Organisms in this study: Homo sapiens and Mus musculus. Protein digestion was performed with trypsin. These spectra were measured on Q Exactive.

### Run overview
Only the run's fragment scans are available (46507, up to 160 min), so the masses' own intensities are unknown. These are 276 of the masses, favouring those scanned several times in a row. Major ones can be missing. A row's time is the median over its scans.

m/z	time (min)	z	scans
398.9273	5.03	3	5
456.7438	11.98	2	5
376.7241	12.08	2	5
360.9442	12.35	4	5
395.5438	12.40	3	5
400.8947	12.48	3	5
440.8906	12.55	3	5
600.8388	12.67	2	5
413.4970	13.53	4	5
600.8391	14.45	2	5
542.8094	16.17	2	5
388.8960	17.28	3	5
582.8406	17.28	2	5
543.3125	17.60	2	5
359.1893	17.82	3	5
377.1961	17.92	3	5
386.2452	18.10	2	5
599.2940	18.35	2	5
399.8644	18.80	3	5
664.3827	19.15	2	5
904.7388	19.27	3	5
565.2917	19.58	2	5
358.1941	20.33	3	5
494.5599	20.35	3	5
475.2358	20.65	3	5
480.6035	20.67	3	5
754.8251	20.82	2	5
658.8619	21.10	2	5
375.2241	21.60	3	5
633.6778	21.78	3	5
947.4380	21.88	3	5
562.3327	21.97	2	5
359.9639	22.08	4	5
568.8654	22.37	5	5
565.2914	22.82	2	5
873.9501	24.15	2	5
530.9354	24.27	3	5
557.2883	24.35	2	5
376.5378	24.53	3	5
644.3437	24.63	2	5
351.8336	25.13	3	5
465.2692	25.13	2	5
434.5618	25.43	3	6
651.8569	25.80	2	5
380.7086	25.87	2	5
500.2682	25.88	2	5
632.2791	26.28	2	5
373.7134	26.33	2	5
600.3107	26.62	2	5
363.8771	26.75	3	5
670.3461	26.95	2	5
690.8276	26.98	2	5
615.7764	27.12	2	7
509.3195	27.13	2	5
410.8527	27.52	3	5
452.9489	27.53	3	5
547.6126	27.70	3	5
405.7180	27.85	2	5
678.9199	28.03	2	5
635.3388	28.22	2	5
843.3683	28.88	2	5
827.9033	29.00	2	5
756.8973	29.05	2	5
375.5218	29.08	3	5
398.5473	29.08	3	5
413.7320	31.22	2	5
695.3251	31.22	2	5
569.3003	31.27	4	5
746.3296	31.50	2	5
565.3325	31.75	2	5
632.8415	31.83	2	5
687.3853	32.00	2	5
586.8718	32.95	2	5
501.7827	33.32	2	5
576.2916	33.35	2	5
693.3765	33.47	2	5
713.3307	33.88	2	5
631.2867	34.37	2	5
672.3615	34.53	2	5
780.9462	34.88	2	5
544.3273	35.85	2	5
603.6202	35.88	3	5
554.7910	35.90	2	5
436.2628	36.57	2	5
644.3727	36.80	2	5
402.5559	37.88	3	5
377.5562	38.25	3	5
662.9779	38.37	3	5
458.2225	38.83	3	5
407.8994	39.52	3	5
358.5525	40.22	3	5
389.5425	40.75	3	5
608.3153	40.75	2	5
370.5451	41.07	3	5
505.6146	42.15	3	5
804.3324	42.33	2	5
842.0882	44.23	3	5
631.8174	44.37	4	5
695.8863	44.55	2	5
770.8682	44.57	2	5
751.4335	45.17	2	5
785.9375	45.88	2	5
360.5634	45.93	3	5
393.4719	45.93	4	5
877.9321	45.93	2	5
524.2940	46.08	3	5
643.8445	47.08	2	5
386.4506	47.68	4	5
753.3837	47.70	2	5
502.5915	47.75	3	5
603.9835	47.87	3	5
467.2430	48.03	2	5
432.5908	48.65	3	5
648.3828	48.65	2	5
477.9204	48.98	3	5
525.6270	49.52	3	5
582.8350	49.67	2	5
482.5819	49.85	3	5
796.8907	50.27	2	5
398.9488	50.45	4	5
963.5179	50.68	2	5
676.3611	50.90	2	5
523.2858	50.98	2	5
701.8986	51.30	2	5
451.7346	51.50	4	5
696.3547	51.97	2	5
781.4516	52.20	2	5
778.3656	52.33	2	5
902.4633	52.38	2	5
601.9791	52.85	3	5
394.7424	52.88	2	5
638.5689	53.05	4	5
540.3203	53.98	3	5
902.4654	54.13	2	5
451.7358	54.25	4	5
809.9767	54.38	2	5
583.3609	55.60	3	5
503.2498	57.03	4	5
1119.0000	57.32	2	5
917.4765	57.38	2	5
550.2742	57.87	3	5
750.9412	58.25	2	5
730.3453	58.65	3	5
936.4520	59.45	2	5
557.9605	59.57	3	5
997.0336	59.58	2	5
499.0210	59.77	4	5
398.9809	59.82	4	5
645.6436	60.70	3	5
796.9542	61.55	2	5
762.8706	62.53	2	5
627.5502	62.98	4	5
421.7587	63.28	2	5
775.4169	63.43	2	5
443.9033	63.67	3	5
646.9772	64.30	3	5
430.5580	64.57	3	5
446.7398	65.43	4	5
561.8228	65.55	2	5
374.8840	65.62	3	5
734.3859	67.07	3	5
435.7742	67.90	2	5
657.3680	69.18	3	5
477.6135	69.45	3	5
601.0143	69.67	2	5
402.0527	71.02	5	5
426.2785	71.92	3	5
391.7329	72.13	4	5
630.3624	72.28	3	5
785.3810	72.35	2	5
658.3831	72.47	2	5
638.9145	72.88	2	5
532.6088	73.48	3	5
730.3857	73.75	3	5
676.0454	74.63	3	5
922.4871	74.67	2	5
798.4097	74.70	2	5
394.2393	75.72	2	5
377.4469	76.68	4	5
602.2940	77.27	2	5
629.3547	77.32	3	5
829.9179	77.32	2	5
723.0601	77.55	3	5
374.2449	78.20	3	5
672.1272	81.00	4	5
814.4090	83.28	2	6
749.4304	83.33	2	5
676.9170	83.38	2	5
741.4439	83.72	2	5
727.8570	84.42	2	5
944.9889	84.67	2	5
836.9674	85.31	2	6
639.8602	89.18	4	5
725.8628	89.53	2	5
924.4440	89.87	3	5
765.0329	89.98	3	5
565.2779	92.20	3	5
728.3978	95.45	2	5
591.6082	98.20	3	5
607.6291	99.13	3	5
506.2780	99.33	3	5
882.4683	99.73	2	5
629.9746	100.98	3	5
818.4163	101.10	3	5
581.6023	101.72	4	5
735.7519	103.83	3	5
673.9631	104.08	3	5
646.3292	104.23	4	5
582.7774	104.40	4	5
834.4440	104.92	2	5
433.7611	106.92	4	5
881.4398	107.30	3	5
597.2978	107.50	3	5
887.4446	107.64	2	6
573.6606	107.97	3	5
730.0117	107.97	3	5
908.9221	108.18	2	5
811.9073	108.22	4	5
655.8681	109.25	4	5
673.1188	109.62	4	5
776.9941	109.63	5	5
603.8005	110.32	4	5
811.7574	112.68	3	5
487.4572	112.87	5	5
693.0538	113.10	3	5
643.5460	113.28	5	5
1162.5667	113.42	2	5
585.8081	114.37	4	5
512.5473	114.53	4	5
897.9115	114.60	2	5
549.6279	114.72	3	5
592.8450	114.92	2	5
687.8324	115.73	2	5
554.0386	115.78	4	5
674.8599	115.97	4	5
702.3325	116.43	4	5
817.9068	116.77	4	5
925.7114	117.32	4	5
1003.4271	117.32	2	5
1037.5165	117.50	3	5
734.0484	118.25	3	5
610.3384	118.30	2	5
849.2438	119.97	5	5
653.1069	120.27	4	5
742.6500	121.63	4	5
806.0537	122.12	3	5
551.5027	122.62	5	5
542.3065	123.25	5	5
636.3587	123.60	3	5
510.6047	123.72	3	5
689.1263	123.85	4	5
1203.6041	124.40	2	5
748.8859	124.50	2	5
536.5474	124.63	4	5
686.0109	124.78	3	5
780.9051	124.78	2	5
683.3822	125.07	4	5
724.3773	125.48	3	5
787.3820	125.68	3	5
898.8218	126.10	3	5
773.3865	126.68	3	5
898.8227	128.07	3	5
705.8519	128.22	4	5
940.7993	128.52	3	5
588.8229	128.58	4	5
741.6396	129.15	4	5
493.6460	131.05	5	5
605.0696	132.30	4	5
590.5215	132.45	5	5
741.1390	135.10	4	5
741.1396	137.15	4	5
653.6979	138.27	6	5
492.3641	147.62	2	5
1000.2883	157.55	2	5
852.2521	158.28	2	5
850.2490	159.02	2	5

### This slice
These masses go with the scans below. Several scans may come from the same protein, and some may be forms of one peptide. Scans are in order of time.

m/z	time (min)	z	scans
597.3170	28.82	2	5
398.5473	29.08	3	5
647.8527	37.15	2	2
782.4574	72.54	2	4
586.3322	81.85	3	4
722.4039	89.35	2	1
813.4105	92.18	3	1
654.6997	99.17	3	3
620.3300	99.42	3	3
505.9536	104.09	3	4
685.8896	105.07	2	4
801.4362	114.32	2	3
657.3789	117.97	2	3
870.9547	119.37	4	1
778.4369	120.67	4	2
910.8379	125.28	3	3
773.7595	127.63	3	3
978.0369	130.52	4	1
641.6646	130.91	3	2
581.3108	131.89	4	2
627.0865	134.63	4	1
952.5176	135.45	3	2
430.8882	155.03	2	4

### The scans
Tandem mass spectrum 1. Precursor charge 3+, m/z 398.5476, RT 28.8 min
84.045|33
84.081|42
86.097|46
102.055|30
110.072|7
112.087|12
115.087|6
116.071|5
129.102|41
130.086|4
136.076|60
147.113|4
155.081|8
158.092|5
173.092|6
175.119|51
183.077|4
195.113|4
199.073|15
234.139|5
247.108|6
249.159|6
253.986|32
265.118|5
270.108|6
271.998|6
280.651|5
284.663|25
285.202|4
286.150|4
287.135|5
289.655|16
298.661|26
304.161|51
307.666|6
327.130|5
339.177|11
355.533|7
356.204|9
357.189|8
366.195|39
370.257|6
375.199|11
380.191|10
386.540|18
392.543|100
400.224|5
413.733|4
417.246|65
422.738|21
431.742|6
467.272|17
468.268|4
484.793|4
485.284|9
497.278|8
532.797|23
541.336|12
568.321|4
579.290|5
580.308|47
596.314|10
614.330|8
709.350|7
Candidate sequences:
#1 EARKEYLER [firm]
Source protein: Thiosulfate sulfurtransferase (TST, Q16762)
Ion assignments:
mz,ion
175.119,y1+
304.161,y2+
417.246,y3+
580.308,y4+
709.350,y5+
497.278,y7++
532.797,y8++
355.533,y8+++
357.189,b3+
485.284,b4+
614.330,b5+
307.666,b5++
158.092,y1-NH3+
286.150,y2-H2O+
287.135,y2-NH3+
400.224,y3-NH3+
183.077,b2-H2O+
339.177,b3-H2O+
467.272,b4-H2O+
234.139,b4-H2O++
596.314,b5-H2O+
298.661,b5-H2O++
380.191,b6-H2O++
102.055,a1+
173.092,a2+
392.543,parent-H2O+++
285.202,int RK
84.045,E-H2O immonium
84.081,K-NH3 immonium
86.097,L/I immonium
112.087,R-NH3 immonium
136.076,Y immonium

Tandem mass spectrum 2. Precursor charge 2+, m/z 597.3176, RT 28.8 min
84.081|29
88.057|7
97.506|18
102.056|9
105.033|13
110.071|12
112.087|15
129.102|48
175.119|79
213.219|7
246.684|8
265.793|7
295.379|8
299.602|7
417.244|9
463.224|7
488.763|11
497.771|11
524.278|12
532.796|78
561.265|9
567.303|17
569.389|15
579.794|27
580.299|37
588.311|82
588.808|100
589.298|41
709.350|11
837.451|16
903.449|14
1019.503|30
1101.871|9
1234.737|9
The same neutral mass as scan 1, in a different charge state and at about the same time. Recurring here: that scan's y1+, y3+, y4+, y5+ and y8++.
Candidate sequences:
#1 EARKEYLER [firm]
Source protein: Thiosulfate sulfurtransferase (TST, Q16762)
Ion assignments:
mz,ion
175.119,y1+
417.244,y3+
580.299,y4+
709.350,y5+
837.451,y6+
532.796,y8++
1019.503,b8+
488.763,y7-NH3++
524.278,y8-NH3++
102.056,a1+
588.311,parent-H2O++
588.808,parent-NH3++
84.081,K-NH3 immonium
112.087,R-NH3 immonium

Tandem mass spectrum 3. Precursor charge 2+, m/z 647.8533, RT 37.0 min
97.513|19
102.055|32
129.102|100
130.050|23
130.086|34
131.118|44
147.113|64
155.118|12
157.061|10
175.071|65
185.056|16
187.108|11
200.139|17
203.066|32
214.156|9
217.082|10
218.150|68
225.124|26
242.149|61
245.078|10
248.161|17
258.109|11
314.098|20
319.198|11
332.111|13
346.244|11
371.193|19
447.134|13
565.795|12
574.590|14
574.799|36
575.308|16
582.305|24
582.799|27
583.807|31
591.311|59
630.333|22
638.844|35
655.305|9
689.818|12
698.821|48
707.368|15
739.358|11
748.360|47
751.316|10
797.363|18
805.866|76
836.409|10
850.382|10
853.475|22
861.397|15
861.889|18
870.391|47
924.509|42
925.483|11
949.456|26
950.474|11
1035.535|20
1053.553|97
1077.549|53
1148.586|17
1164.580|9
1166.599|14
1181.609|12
Candidate sequences:
#1 IQEAGTEVVKAK plus a sodium ion in place of a proton (+21.982 Da), site not determined [good]
Source protein: Malate dehydrogenase, mitochondrial (MDH2, P40926)
Ion assignments:
mz,ion
147.113,y1+
218.150,y2+
346.244,y3+
853.475,y8+
924.509,y9+
1053.553,y10+
1181.609,y11+
591.311,y11++
242.149,b2+
371.193,b3+
751.316,b7+
850.382,b8+
949.456,b9+
1077.549,b10+
1148.586,b11+
574.799,b11++
129.102,y1-H2O+
130.086,y1-NH3+
200.139,y2-H2O+
1035.535,y10-H2O+
1164.580,y11-NH3+
582.305,y11-H2O++
582.799,y11-NH3++
225.124,b2-NH3+
565.795,b11-H2O++
214.156,a2+
638.844,parent-H2O++
258.109,int QE
102.055,E immonium

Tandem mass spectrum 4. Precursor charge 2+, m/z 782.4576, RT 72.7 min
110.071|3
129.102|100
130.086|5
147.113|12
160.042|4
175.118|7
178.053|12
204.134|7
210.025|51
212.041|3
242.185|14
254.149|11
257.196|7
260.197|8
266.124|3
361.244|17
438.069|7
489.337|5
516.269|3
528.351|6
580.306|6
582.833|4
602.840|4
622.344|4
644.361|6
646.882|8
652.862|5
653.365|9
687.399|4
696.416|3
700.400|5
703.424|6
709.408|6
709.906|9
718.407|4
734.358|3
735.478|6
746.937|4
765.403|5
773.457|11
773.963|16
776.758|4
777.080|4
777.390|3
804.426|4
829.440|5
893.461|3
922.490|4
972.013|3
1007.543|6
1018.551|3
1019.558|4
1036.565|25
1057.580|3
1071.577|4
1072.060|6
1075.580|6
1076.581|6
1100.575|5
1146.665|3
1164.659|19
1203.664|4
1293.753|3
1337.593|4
Candidate sequences:
#1 ASIKKGEDFVKTLK [firm]
Source protein: Malate dehydrogenase, mitochondrial (MDH2, P40926)
Ion assignments:
mz,ion
147.113,y1+
260.197,y2+
361.244,y3+
489.337,y4+
735.478,y6+
1036.565,y9+
1164.659,y10+
582.833,y10++
646.882,y11++
703.424,y12++
746.937,y13++
528.351,b5+
829.440,b8+
1075.580,b10+
1203.664,b11+
652.862,b12++
709.408,b13++
129.102,y1-H2O+
130.086,y1-NH3+
242.185,y2-H2O+
1018.551,y9-H2O+
254.149,b3-H2O+
700.400,b13-H2O++
773.457,parent-H2O++
709.906,b13++ isotope
773.963,parent-H2O++ isotope
1019.558,y9-H2O+ isotope
1076.581,b10+ isotope

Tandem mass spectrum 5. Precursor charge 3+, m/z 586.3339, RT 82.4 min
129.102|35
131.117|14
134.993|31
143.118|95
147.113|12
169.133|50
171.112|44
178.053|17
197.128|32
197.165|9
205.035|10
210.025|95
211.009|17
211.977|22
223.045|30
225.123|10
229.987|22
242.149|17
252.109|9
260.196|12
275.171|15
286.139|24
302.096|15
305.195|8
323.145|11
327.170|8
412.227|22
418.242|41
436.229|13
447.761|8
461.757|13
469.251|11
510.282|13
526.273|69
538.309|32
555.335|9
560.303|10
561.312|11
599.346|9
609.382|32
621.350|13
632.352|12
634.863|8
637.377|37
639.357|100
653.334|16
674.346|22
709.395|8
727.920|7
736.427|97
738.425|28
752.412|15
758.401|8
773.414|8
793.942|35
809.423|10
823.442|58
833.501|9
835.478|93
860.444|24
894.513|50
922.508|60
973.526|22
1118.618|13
Candidate sequences:
#1 GLDPARVNVPVIGGHAGK [firm]
Source protein: Malate dehydrogenase, mitochondrial (MDH2, P40926)
Ion assignments:
mz,ion
147.113,y1+
275.171,y3+
412.227,y4+
469.251,y5+
526.273,y6+
639.357,y7+
738.425,y8+
835.478,y9+
418.242,y9++
736.427,y15++
793.942,y16++
171.112,b2+
286.139,b3+
709.395,b7+
823.442,b8+
922.508,b9+
461.757,b9++
510.282,b10++
129.102,y1-H2O+
727.920,y15-NH3++
143.118,a2+
894.513,a9+
169.133,int VP-CO
197.128,int VP
252.109,int GGH
323.145,int GGHA
538.309,int PARVN
561.312,int PVIGGH
637.377,int PARVNV

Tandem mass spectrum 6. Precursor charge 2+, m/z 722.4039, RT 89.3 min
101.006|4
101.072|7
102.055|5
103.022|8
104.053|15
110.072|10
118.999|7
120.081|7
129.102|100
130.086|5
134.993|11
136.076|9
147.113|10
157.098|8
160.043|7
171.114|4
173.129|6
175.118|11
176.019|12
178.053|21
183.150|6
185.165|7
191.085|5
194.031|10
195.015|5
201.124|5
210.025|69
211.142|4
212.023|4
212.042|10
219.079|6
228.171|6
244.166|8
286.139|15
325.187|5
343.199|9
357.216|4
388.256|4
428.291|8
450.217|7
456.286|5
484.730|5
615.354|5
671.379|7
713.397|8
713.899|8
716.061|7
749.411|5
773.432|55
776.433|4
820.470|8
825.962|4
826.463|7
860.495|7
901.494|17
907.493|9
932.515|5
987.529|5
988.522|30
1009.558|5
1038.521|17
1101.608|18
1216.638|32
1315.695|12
Candidate sequences:
#1 KVDLSQPLIATCR [firm]
Source protein: Thiosulfate sulfurtransferase (TST, Q16762)
Ion assignments:
mz,ion
175.118,y1+
450.217,y4+
773.432,y7+
901.494,y8+
988.522,y9+
1101.608,y10+
1216.638,y11+
1315.695,y12+
228.171,b2+
343.199,b3+
456.286,b4+
671.379,b6+
211.142,b2-NH3+
325.187,b3-H2O+
428.291,a4+
713.397,parent-H2O++
713.899,parent-NH3++
101.072,Q immonium

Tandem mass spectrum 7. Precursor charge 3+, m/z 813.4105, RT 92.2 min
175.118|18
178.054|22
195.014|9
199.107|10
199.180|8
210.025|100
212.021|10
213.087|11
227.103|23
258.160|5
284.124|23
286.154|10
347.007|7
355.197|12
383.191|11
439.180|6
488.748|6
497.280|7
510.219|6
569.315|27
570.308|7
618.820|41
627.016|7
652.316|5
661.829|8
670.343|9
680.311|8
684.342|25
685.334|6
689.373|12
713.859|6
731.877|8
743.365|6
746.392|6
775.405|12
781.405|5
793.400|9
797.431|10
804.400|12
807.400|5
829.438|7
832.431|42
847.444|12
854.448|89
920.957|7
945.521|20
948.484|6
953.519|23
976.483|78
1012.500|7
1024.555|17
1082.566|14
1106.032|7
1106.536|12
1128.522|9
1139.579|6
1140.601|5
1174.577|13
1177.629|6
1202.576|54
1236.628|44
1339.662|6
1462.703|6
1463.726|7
Candidate sequences:
#1 SQGRFLGTEPEPDAVGLDSGHIR [firm]
Source protein: Thiosulfate sulfurtransferase (TST, Q16762)
Ion assignments:
mz,ion
175.118,y1+
569.315,y5+
684.342,y6+
797.431,y7+
854.448,y8+
953.519,y9+
1024.555,y10+
1139.579,y11+
1236.628,y12+
618.820,y12++
731.877,y14++
689.373,b6+
746.392,b7+
847.444,b8+
976.483,b9+
488.748,b9++
1202.576,b11+
743.365,b14++
829.438,b8-H2O+
948.484,a9+
1174.577,a11+
807.400,parent-H2O+++
199.107,int EP-CO
213.087,int PD
227.103,int EP
284.124,int PDA
383.191,int PDAV
439.180,int PEPD
510.219,int PEPDA

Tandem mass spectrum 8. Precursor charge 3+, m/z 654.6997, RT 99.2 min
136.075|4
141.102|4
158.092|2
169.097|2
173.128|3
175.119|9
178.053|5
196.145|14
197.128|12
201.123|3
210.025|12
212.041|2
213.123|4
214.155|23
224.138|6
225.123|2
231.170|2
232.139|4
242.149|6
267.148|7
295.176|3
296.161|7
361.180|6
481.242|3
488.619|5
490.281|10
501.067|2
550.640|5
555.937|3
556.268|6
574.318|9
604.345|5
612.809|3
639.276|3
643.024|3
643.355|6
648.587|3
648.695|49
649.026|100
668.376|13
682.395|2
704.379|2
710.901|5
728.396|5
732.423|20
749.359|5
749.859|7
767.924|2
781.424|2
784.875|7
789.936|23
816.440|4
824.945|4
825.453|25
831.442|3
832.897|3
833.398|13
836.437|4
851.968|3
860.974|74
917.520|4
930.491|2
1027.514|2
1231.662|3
Candidate sequences: unassigned

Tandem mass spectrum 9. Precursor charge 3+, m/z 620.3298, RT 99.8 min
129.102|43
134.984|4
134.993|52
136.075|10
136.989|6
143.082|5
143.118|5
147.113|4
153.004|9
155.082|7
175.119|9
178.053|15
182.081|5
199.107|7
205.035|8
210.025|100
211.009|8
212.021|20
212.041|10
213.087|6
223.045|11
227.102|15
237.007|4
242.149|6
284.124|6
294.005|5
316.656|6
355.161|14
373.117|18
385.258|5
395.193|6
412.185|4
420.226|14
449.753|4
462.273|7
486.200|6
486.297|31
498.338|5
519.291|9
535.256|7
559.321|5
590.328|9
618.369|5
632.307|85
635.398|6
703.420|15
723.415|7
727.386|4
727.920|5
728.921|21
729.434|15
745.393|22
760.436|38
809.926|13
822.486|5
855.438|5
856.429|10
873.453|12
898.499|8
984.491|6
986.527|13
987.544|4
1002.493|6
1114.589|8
Candidate sequences:
#1 AAVKGYLGPEQLPDC(+57.02)LK [firm]
Source protein: Malate dehydrogenase, mitochondrial (MDH2, P40926)
Ion assignments:
mz,ion
147.113,y1+
420.226,y3+
535.256,y4+
632.307,y5+
316.656,y5++
745.393,y6+
873.453,y7+
1002.493,y8+
143.082,b2+
242.149,b3+
590.328,b6+
703.420,b7+
760.436,b8+
986.527,b10+
1114.589,b11+
129.102,y1-H2O+
727.386,y6-H2O+
855.438,y7-H2O+
856.429,y7-NH3+
984.491,y8-H2O+
284.124,int GPE
355.161,int PEQ
373.117,int PDC(+57.02)
412.185,int GPEQ
462.273,int KGYL
486.200,int LPDC(+57.02)
136.075,Y immonium

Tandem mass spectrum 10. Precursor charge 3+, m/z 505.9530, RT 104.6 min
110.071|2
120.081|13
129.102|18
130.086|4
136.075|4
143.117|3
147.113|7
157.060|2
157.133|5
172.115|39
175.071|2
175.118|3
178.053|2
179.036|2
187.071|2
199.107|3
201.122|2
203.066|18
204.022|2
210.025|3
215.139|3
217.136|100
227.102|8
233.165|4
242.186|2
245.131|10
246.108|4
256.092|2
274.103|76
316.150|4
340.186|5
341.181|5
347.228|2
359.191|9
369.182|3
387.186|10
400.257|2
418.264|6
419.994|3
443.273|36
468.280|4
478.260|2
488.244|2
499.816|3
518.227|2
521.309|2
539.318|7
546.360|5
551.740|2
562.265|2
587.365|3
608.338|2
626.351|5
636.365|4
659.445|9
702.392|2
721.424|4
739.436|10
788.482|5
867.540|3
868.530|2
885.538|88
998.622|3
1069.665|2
Candidate sequences:
#1 MISDAIPELKASIK [firm]
Source protein: Malate dehydrogenase, mitochondrial (MDH2, P40926)
Ion assignments:
mz,ion
147.113,y1+
347.228,y3+
418.264,y4+
546.360,y5+
659.445,y6+
788.482,y7+
885.538,y8+
443.273,y8++
998.622,y9+
499.816,y9++
1069.665,y10+
636.365,y12++
245.131,b2+
518.227,b5+
129.102,y1-H2O+
130.086,y1-NH3+
242.186,y2-H2O+
400.257,y4-H2O+
201.122,y4-NH3++
217.136,a2+
175.071,int SD-CO
187.071,int DA
199.107,int PE-CO
203.066,int SD
227.102,int PE
256.092,int SDA-H2O
274.103,int SDA
316.150,int ISD
340.186,int IPE
387.186,int ISDA
468.280,int PELK
539.318,int PELKA
626.351,int PELKAS

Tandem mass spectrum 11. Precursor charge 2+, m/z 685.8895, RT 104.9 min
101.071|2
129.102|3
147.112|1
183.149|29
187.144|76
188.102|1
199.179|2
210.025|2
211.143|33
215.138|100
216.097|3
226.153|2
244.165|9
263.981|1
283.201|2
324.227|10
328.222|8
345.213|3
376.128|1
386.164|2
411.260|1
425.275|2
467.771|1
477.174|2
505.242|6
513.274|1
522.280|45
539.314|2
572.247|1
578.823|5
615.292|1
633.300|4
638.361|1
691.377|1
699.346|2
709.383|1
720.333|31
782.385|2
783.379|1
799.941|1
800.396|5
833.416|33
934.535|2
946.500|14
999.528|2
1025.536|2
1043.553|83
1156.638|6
Candidate sequences:
#1 TIIPLISQC(+57.02)TPK [firm]
Source protein: Malate dehydrogenase, mitochondrial (MDH2, P40926)
Ion assignments:
mz,ion
147.112,y1+
244.165,y2+
345.213,y3+
505.242,y4+
633.300,y5+
720.333,y6+
833.416,y7+
946.500,y8+
1043.553,y9+
522.280,y9++
1156.638,y10+
578.823,y10++
215.138,b2+
328.222,b3+
425.275,b4+
129.102,y1-H2O+
226.153,y2-H2O+
615.292,y5-H2O+
1025.536,y9-H2O+
513.274,y9-H2O++
187.144,a2+
183.149,int IP-CO
188.102,int SQ-CO
211.143,int IP
216.097,int SQ
324.227,int IIP
376.128,int SQC(+57.02)
411.260,int PLIS
477.174,int SQC(+57.02)T
539.314,int PLISQ
699.346,int PLISQC(+57.02)
101.071,Q immonium

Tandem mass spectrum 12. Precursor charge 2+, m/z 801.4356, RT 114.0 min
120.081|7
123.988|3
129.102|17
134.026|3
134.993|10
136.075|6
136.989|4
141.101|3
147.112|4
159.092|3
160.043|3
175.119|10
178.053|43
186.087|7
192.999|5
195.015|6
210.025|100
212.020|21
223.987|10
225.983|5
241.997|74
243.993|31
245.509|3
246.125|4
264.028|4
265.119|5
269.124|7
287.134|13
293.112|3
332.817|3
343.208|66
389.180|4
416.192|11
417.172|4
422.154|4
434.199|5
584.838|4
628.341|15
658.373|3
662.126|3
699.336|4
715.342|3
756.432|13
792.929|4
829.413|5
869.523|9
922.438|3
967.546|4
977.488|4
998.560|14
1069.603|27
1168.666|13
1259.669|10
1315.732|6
Candidate sequences:
#1 ANTFVAELKGLDPAR [firm]
Source protein: Malate dehydrogenase, mitochondrial (MDH2, P40926)
Ion assignments:
mz,ion
175.119,y1+
343.208,y3+
628.341,y6+
756.432,y7+
869.523,y8+
998.560,y9+
1069.603,y10+
1168.666,y11+
584.838,y11++
1315.732,y12+
658.373,y12++
186.087,b2+
287.134,b3+
434.199,b4+
1259.669,b12+
269.124,b3-H2O+
416.192,b4-H2O+
417.172,b4-NH3+
715.342,b7-H2O+
829.413,b8-NH3+
792.929,parent-NH3++
120.081,F immonium

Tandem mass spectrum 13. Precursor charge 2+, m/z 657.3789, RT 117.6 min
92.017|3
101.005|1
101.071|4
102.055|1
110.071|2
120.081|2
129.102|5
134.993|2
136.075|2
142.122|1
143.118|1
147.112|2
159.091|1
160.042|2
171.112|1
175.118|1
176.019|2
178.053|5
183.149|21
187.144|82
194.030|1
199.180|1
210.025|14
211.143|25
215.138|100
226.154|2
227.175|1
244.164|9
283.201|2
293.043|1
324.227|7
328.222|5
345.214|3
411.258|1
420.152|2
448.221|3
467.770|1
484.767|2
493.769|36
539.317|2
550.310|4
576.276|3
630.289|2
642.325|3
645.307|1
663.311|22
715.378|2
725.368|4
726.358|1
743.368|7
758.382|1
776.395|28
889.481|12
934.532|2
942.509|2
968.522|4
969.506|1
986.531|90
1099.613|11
Relative to scan 11, this peptide measures about 57.02 Da lighter. Recurring here: that scan's b2+, b3+, y1+, y2+ and y3+. Shifted by that mass: scan 11's y4+ to 448.221, y5+ to 576.276, y6+ to 663.311, y7+ to 776.395, y8+ to 889.481.
Candidate sequences:
#1 TIIPLISQCTPK [firm]
Source protein: Malate dehydrogenase, mitochondrial (MDH2, P40926)
Ion assignments:
mz,ion
147.112,y1+
244.164,y2+
345.214,y3+
448.221,y4+
576.276,y5+
663.311,y6+
776.395,y7+
889.481,y8+
986.531,y9+
493.769,y9++
1099.613,y10+
550.310,y10++
215.138,b2+
328.222,b3+
129.102,y1-H2O+
226.154,y2-H2O+
645.307,y6-H2O+
758.382,y7-H2O+
968.522,y9-H2O+
969.506,y9-NH3+
484.767,y9-H2O++
187.144,a2+
183.149,int IP-CO
199.180,int II-CO
211.143,int IP
227.175,int II
324.227,int IIP
411.258,int PLIS
420.152,int SQCT
539.317,int PLISQ
642.325,int PLISQC
101.071,Q immonium

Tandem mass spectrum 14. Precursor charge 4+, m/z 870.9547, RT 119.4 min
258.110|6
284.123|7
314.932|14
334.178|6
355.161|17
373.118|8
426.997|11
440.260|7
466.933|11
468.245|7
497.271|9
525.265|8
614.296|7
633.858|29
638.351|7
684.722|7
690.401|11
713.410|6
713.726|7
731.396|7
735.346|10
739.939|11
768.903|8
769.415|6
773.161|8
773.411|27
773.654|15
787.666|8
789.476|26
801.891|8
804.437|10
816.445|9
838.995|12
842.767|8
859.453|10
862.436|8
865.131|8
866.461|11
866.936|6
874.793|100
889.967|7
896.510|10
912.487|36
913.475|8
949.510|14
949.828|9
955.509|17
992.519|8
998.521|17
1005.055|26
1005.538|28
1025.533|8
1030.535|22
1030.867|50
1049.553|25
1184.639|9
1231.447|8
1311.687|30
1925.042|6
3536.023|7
Candidate sequences:
#1 GYLGPEQLPDC(+57.02)LKGC(+57.02)DVVVIPAGVPRKPGMTR isolated at M+1 [good]
Source protein: Malate dehydrogenase, mitochondrial (MDH2, P40926)
Ion assignments:
mz,ion
633.858,y12++
690.401,y13++
739.939,y14++
789.476,y15++
838.995,y16++
896.510,y17++
1005.055,y19++
1311.687,y24++
874.793,y24+++
912.487,y25+++
1030.535,y28+++
1049.553,y29+++
334.178,b3+
866.461,parent-NH3++++
258.110,int EQ
284.123,int GPE
355.161,int PEQ
373.118,int PDC(+57.02)
468.245,int PEQL
614.296,int PDC(+57.02)LK
1030.867,y28+++ isotope

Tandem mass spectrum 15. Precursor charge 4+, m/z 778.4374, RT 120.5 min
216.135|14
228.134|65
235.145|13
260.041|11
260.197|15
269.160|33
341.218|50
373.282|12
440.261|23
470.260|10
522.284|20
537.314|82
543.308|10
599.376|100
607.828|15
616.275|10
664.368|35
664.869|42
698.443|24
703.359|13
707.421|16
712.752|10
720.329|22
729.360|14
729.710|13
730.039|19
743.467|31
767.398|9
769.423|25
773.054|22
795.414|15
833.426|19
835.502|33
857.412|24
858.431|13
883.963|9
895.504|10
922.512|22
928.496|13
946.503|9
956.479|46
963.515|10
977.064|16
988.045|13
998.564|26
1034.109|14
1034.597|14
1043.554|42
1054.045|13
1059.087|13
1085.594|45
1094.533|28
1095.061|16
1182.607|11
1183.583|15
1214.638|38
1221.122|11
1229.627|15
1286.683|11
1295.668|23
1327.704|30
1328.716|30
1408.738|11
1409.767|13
Candidate sequences:
#1 GLDPARVNVPVIGGHAGKTIIPLISQC(+57.02)TPK isolated at M+2 [tentative]
Source protein: Malate dehydrogenase, mitochondrial (MDH2, P40926), if the peptide is right
Ion assignments:
mz,ion
720.329,y6+
833.426,y7+
946.503,y8+
1043.554,y9+
522.284,y9++
664.368,y19+++
922.512,b9+
977.064,b20++
616.275,y5-NH3+
928.496,y8-H2O+
1085.594,y21-NH3++
1328.716,b14-NH3+
664.869,b14-NH3++
228.134,int IGG

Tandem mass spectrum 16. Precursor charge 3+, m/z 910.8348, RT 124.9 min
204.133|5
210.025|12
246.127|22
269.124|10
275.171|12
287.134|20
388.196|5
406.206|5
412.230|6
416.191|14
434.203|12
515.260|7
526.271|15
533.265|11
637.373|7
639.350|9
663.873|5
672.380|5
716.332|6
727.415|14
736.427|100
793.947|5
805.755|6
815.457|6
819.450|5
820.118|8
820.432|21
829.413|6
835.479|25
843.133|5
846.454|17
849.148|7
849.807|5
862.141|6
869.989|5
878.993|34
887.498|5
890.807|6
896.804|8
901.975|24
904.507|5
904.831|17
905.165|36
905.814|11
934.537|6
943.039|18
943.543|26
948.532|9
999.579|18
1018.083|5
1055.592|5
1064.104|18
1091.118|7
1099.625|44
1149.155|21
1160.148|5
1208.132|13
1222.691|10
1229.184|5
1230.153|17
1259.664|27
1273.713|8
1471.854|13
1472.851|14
Compared with scan 5, the neutral mass is about 973.50 Da heavier. Recurring here: scan 5's y3+, y4+, y6+, y7+, y9+, y15++ and y16++. Moved by the same mass: that scan's b3+ to 1259.664 (b12+ here).
Candidate sequences:
#1 ANTFVAELKGLDPARVNVPVIGGHAGK [good]
Source protein: Malate dehydrogenase, mitochondrial (MDH2, P40926)
Ion assignments:
mz,ion
204.133,y2+
275.171,y3+
412.230,y4+
526.271,y6+
639.350,y7+
835.479,y9+
934.537,y10+
1471.854,y15+
736.427,y15++
793.947,y16++
878.993,y18++
943.039,y19++
999.579,y20++
1064.104,y21++
1099.625,y22++
1149.155,y23++
1222.691,y24++
849.148,y25+++
287.134,b3+
434.203,b4+
533.265,b5+
1259.664,b12+
948.532,b18++
1160.148,b23++
869.989,y18-H2O++
1055.592,y21-NH3++
1091.118,y22-NH3++
269.124,b3-H2O+
416.191,b4-H2O+
515.260,b5-H2O+
716.332,b7-NH3+
829.413,b8-NH3+
406.206,a4+
904.831,parent-H2O+++
905.165,parent-NH3+++
637.373,int PARVNV
943.543,y19++ isotope
1472.851,y15+ isotope

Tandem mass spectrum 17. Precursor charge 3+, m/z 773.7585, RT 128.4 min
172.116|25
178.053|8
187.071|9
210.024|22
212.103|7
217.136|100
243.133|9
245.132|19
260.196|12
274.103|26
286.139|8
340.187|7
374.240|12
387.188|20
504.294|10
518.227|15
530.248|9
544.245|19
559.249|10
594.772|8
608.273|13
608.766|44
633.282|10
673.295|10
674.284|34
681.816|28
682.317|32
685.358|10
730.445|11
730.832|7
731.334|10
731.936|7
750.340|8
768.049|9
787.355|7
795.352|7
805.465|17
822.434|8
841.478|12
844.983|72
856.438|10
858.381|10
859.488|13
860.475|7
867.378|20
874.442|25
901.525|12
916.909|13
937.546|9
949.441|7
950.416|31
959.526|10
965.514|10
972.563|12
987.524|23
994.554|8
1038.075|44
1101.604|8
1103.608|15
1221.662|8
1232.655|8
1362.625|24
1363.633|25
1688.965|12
Compared with scan 10, the neutral mass is about 803.42 Da heavier. Shared peaks include scan 10's b2+ and b5+. Shifted by that mass, divided by the ion's charge: that scan's y8+ to 1688.965 (y15+ here), y8++ to 844.983 (y15++ here), y9++ to 901.525 (y16++ here), y12++ to 1038.075 (y19++ here).
Candidate sequences:
#1 MISDAIPELKASIKKGEDFVK [good]
Source protein: Malate dehydrogenase, mitochondrial (MDH2, P40926)
Ion assignments:
mz,ion
822.434,y7+
731.936,y13++
1688.965,y15+
844.983,y15++
901.525,y16++
994.554,y18++
1038.075,y19++
245.132,b2+
518.227,b5+
217.136,a2+
274.103,int SDA
340.187,int IPE
387.188,int ISDA
Looks chimeric with: SRIFPGDTILETGEVIPPMKEFPDQHH (4+, m/z 773.39): b4+ 504.294, b8+ 874.442, b9+ 987.524, y11+ 1362.625

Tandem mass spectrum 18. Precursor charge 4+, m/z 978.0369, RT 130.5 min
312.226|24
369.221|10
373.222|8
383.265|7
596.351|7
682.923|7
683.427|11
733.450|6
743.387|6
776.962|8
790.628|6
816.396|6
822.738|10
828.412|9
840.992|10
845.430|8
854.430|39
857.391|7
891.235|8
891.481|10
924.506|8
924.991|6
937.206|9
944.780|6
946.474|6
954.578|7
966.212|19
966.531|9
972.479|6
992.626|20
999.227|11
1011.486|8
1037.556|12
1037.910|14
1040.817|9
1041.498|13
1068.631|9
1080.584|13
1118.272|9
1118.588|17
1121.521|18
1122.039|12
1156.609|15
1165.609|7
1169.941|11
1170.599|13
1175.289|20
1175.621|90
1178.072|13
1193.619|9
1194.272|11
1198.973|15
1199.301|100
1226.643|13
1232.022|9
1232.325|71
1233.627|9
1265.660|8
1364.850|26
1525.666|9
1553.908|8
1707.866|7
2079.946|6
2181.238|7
Candidate sequences:
#1 IVVAGNNEDVSFSRPADLDLIQSTPFKPLALKTPPR isolated at M+3 [good]
Source protein: Mitochondrial fission factor (MFF, Q9GZY8)
Ion assignments:
mz,ion
369.221,y3+
992.626,y9+
1364.850,y12+
682.923,y12++
733.450,y13++
776.962,y14++
840.992,y15++
1118.272,y30+++
1175.289,y32+++
1198.973,y33+++
312.226,b3+
383.265,b4+
683.427,y12++ isotope
1175.621,y32+++ isotope
1199.301,y33+++ isotope

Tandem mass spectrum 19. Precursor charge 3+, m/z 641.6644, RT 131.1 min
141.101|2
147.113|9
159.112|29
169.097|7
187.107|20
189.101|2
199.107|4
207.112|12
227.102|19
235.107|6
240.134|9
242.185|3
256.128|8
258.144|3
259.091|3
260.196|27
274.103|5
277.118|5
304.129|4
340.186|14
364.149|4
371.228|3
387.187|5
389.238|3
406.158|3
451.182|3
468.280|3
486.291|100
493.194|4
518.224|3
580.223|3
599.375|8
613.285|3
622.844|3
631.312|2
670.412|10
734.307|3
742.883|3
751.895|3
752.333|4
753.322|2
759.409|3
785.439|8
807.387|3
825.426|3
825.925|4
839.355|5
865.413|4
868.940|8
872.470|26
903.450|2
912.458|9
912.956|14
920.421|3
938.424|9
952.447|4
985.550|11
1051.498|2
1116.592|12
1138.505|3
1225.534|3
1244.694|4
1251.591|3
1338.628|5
Candidate sequences:
#1 VSSFEEKMISDAIPELK [firm]
Source protein: Malate dehydrogenase, mitochondrial (MDH2, P40926)
Ion assignments:
mz,ion
147.113,y1+
260.196,y2+
389.238,y3+
486.291,y4+
599.375,y5+
670.412,y6+
785.439,y7+
872.470,y8+
985.550,y9+
1116.592,y10+
1244.694,y11+
622.844,y11++
751.895,y13++
825.426,y14++
868.940,y15++
912.458,y16++
187.107,b2+
807.387,b7+
938.424,b8+
242.185,y2-H2O+
371.228,y3-H2O+
468.280,y4-H2O+
742.883,y13-H2O++
903.450,y16-H2O++
169.097,b2-H2O+
256.128,b3-H2O+
920.421,b8-H2O+
159.112,a2+
199.107,int PE-CO
207.112,int SF-CO
227.102,int PE
235.107,int SF
240.134,int EK-H2O
258.144,int EK
259.091,int EE
274.103,int SDA
277.118,int FE
340.186,int IPE
364.149,int SFE
387.187,int EEK
406.158,int FEE
451.182,int SSFE
493.194,int SFEE
518.224,int EEKM
825.925,y14++ isotope
912.956,y16++ isotope

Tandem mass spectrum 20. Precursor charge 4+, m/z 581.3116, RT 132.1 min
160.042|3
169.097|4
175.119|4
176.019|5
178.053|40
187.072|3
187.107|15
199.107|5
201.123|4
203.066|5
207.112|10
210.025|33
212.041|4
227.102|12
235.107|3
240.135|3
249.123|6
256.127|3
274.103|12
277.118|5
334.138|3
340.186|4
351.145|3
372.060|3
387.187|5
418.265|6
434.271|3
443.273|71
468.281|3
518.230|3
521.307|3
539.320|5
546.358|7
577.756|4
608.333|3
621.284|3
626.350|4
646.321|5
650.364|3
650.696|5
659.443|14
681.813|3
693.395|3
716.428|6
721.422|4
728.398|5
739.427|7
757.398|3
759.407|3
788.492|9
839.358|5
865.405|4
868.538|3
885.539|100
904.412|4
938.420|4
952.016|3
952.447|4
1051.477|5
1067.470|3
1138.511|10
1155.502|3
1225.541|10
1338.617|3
Against scan 19, the neutral mass is about 399.25 Da heavier. Shared peaks include scan 19's b2+ and b8+. Moved by the same mass: that scan's y1+ to 546.358 (y5+ here), y2+ to 659.443 (y6+ here), y3+ to 788.492 (y7+ here), y4+ to 885.539 (y8+ here).
Candidate sequences:
#1 VSSFEEKMISDAIPELKASIK [good]
Source protein: Malate dehydrogenase, mitochondrial (MDH2, P40926)
Ion assignments:
mz,ion
418.265,y4+
546.358,y5+
659.443,y6+
788.492,y7+
885.539,y8+
443.273,y8++
187.107,b2+
938.420,b8+
201.123,y4-NH3++
434.271,y8-H2O++
169.097,b2-H2O+
256.127,b3-H2O+
187.072,int DA
199.107,int PE-CO
203.066,int SD
207.112,int SF-CO
227.102,int PE
235.107,int SF
249.123,int FE-CO
274.103,int SDA
277.118,int FE
340.186,int IPE
387.187,int EEK
468.281,int PELK
518.230,int EEKM
539.320,int PELKA
626.350,int PELKAS

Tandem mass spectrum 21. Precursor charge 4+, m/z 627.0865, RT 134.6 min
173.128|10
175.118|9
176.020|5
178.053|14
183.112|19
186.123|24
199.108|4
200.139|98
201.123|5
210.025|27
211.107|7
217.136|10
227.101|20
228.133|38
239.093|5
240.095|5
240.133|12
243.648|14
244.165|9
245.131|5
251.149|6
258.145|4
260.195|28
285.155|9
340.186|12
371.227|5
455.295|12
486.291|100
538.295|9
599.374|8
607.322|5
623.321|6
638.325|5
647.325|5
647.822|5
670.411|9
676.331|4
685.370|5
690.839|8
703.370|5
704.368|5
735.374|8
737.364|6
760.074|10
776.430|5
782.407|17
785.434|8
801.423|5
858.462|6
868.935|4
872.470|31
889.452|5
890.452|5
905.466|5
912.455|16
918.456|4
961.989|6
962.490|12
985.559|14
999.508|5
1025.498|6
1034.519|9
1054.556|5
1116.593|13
Relative to scan 19, the neutral mass is about 582.35 Da heavier. The peaks in common include scan 19's y5+, y6+, y7+, y8+, y9+, y10+, y15++ and y16++.
Candidate sequences:
#1 NLGIGKVSSFEEKMISDAIPELK [firm]
Source protein: Malate dehydrogenase, mitochondrial (MDH2, P40926)
Ion assignments:
mz,ion
260.195,y2+
486.291,y4+
243.648,y4++
599.374,y5+
670.411,y6+
785.434,y7+
872.470,y8+
985.559,y9+
1116.593,y10+
868.935,y15++
912.455,y16++
961.989,y17++
1054.556,y19++
703.370,y19+++
760.074,y21+++
228.133,b2+
285.155,b3+
918.456,b17++
371.227,y3-H2O+
211.107,b2-NH3+
200.139,a2+
173.128,int IS-CO
183.112,int IS-H2O
186.123,int GK
199.108,int PE-CO
201.123,int IS
217.136,int MI-CO
227.101,int PE
240.133,int EK-H2O
245.131,int MI
258.145,int EK
340.186,int IPE
962.490,y17++ isotope

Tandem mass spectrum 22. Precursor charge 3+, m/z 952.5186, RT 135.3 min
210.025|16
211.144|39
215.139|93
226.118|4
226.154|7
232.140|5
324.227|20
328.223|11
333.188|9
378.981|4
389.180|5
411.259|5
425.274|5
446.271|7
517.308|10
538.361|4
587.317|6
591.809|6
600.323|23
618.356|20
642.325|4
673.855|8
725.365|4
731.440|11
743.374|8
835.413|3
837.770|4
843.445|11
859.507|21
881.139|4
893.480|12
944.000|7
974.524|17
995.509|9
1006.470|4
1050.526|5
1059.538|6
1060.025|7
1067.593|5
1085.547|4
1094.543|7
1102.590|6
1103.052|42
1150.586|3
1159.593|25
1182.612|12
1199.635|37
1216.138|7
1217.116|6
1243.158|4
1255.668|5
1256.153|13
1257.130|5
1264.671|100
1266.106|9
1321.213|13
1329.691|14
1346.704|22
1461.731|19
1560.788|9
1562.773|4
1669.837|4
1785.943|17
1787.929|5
Against scan 11, this peptide measures about 1484.77 Da heavier. Recurring here: scan 11's b2+, b3+ and b4+. Shifted by that mass, divided by the ion's charge: scan 11's y9++ to 1264.671 (y23++ here), y10++ to 1321.213 (y24++ here).
Candidate sequences:
#1 TIIPLISQCTPKVDFPQDQLTALTGR [firm]
Source protein: Malate dehydrogenase, mitochondrial (MDH2, P40926)
Ion assignments:
mz,ion
232.140,y2+
333.188,y3+
446.271,y4+
517.308,y5+
618.356,y6+
731.440,y7+
859.507,y8+
974.524,y9+
1102.590,y10+
1199.635,y11+
600.323,y11++
1346.704,y12+
673.855,y12++
1461.731,y13+
1560.788,y14+
1785.943,y16+
893.480,y16++
944.000,y17++
995.509,y18++
1059.538,y19++
1103.052,y20++
1159.593,y21++
1216.138,y22++
1264.671,y23++
843.445,y23+++
1321.213,y24++
881.139,y24+++
215.139,b2+
328.223,b3+
425.274,b4+
538.361,b5+
1182.612,y11-NH3+
591.809,y11-NH3++
1050.526,y19-H2O++
1094.543,y20-NH3++
1150.586,y21-H2O++
1256.153,y23-NH3++
211.144,int IP
226.118,int PQ
226.154,int PK
324.227,int IIP
411.259,int PLIS
587.317,int PKVDF
642.325,int PLISQC

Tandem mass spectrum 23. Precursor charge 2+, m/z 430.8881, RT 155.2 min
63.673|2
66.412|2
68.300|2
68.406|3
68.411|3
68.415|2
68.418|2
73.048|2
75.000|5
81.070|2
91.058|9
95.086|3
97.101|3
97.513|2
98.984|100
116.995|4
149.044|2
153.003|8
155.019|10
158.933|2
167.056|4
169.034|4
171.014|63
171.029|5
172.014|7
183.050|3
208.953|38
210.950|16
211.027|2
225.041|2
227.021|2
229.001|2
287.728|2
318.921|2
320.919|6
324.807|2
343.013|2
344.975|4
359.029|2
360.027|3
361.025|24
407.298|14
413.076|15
Candidate sequences: no peptide assigned

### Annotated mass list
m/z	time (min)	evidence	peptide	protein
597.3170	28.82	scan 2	EARKEYLER	TST
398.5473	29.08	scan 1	EARKEYLER	TST
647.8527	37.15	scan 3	IQEAGTEVVKAK plus a sodium ion in place of a proton (+21.982 Da), site not determined	MDH2
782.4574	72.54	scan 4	ASIKKGEDFVKTLK	MDH2
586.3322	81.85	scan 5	GLDPARVNVPVIGGHAGK	MDH2
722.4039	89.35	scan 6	KVDLSQPLIATCR	TST
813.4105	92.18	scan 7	SQGRFLGTEPEPDAVGLDSGHIR	TST
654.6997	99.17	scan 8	no label	-
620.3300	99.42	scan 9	AAVKGYLGPEQLPDC(+57.02)LK	MDH2
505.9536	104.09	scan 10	MISDAIPELKASIK	MDH2
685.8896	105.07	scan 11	TIIPLISQC(+57.02)TPK	MDH2
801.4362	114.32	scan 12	ANTFVAELKGLDPAR	MDH2
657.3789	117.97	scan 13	TIIPLISQCTPK	MDH2
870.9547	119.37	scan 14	GYLGPEQLPDC(+57.02)LKGC(+57.02)DVVVIPAGVPRKPGMTR isolated at M+1	MDH2
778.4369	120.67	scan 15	GLDPARVNVPVIGGHAGKTIIPLISQC(+57.02)TPK isolated at M+2 (uncertain)	MDH2, if the peptide is right
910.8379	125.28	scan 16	ANTFVAELKGLDPARVNVPVIGGHAGK	MDH2
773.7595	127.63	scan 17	MISDAIPELKASIKKGEDFVK	MDH2
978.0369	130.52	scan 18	IVVAGNNEDVSFSRPADLDLIQSTPFKPLALKTPPR isolated at M+3	MFF
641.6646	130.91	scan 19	VSSFEEKMISDAIPELK	MDH2
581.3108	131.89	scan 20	VSSFEEKMISDAIPELKASIK	MDH2
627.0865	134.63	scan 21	NLGIGKVSSFEEKMISDAIPELK	MDH2
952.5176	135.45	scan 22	TIIPLISQCTPKVDFPQDQLTALTGR	MDH2
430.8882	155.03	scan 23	no label	-

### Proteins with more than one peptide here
- Scans 1, 2, 6 and 7: 3 peptides of Thiosulfate sulfurtransferase (TST, Q16762). These scans cover residues 43-51, 184-206 and 237-249 of its 297 residues.
- Scans 3, 4, 5, 9, 10, 11, 12, 13, 14, 16, 17, 19, 20, 21 and 22: 14 peptides of Malate dehydrogenase, mitochondrial (MDH2, P40926). These scans cover residues 75-110, 177-241 and 302-338 of its 338 residues. Scan 15 may belong here too.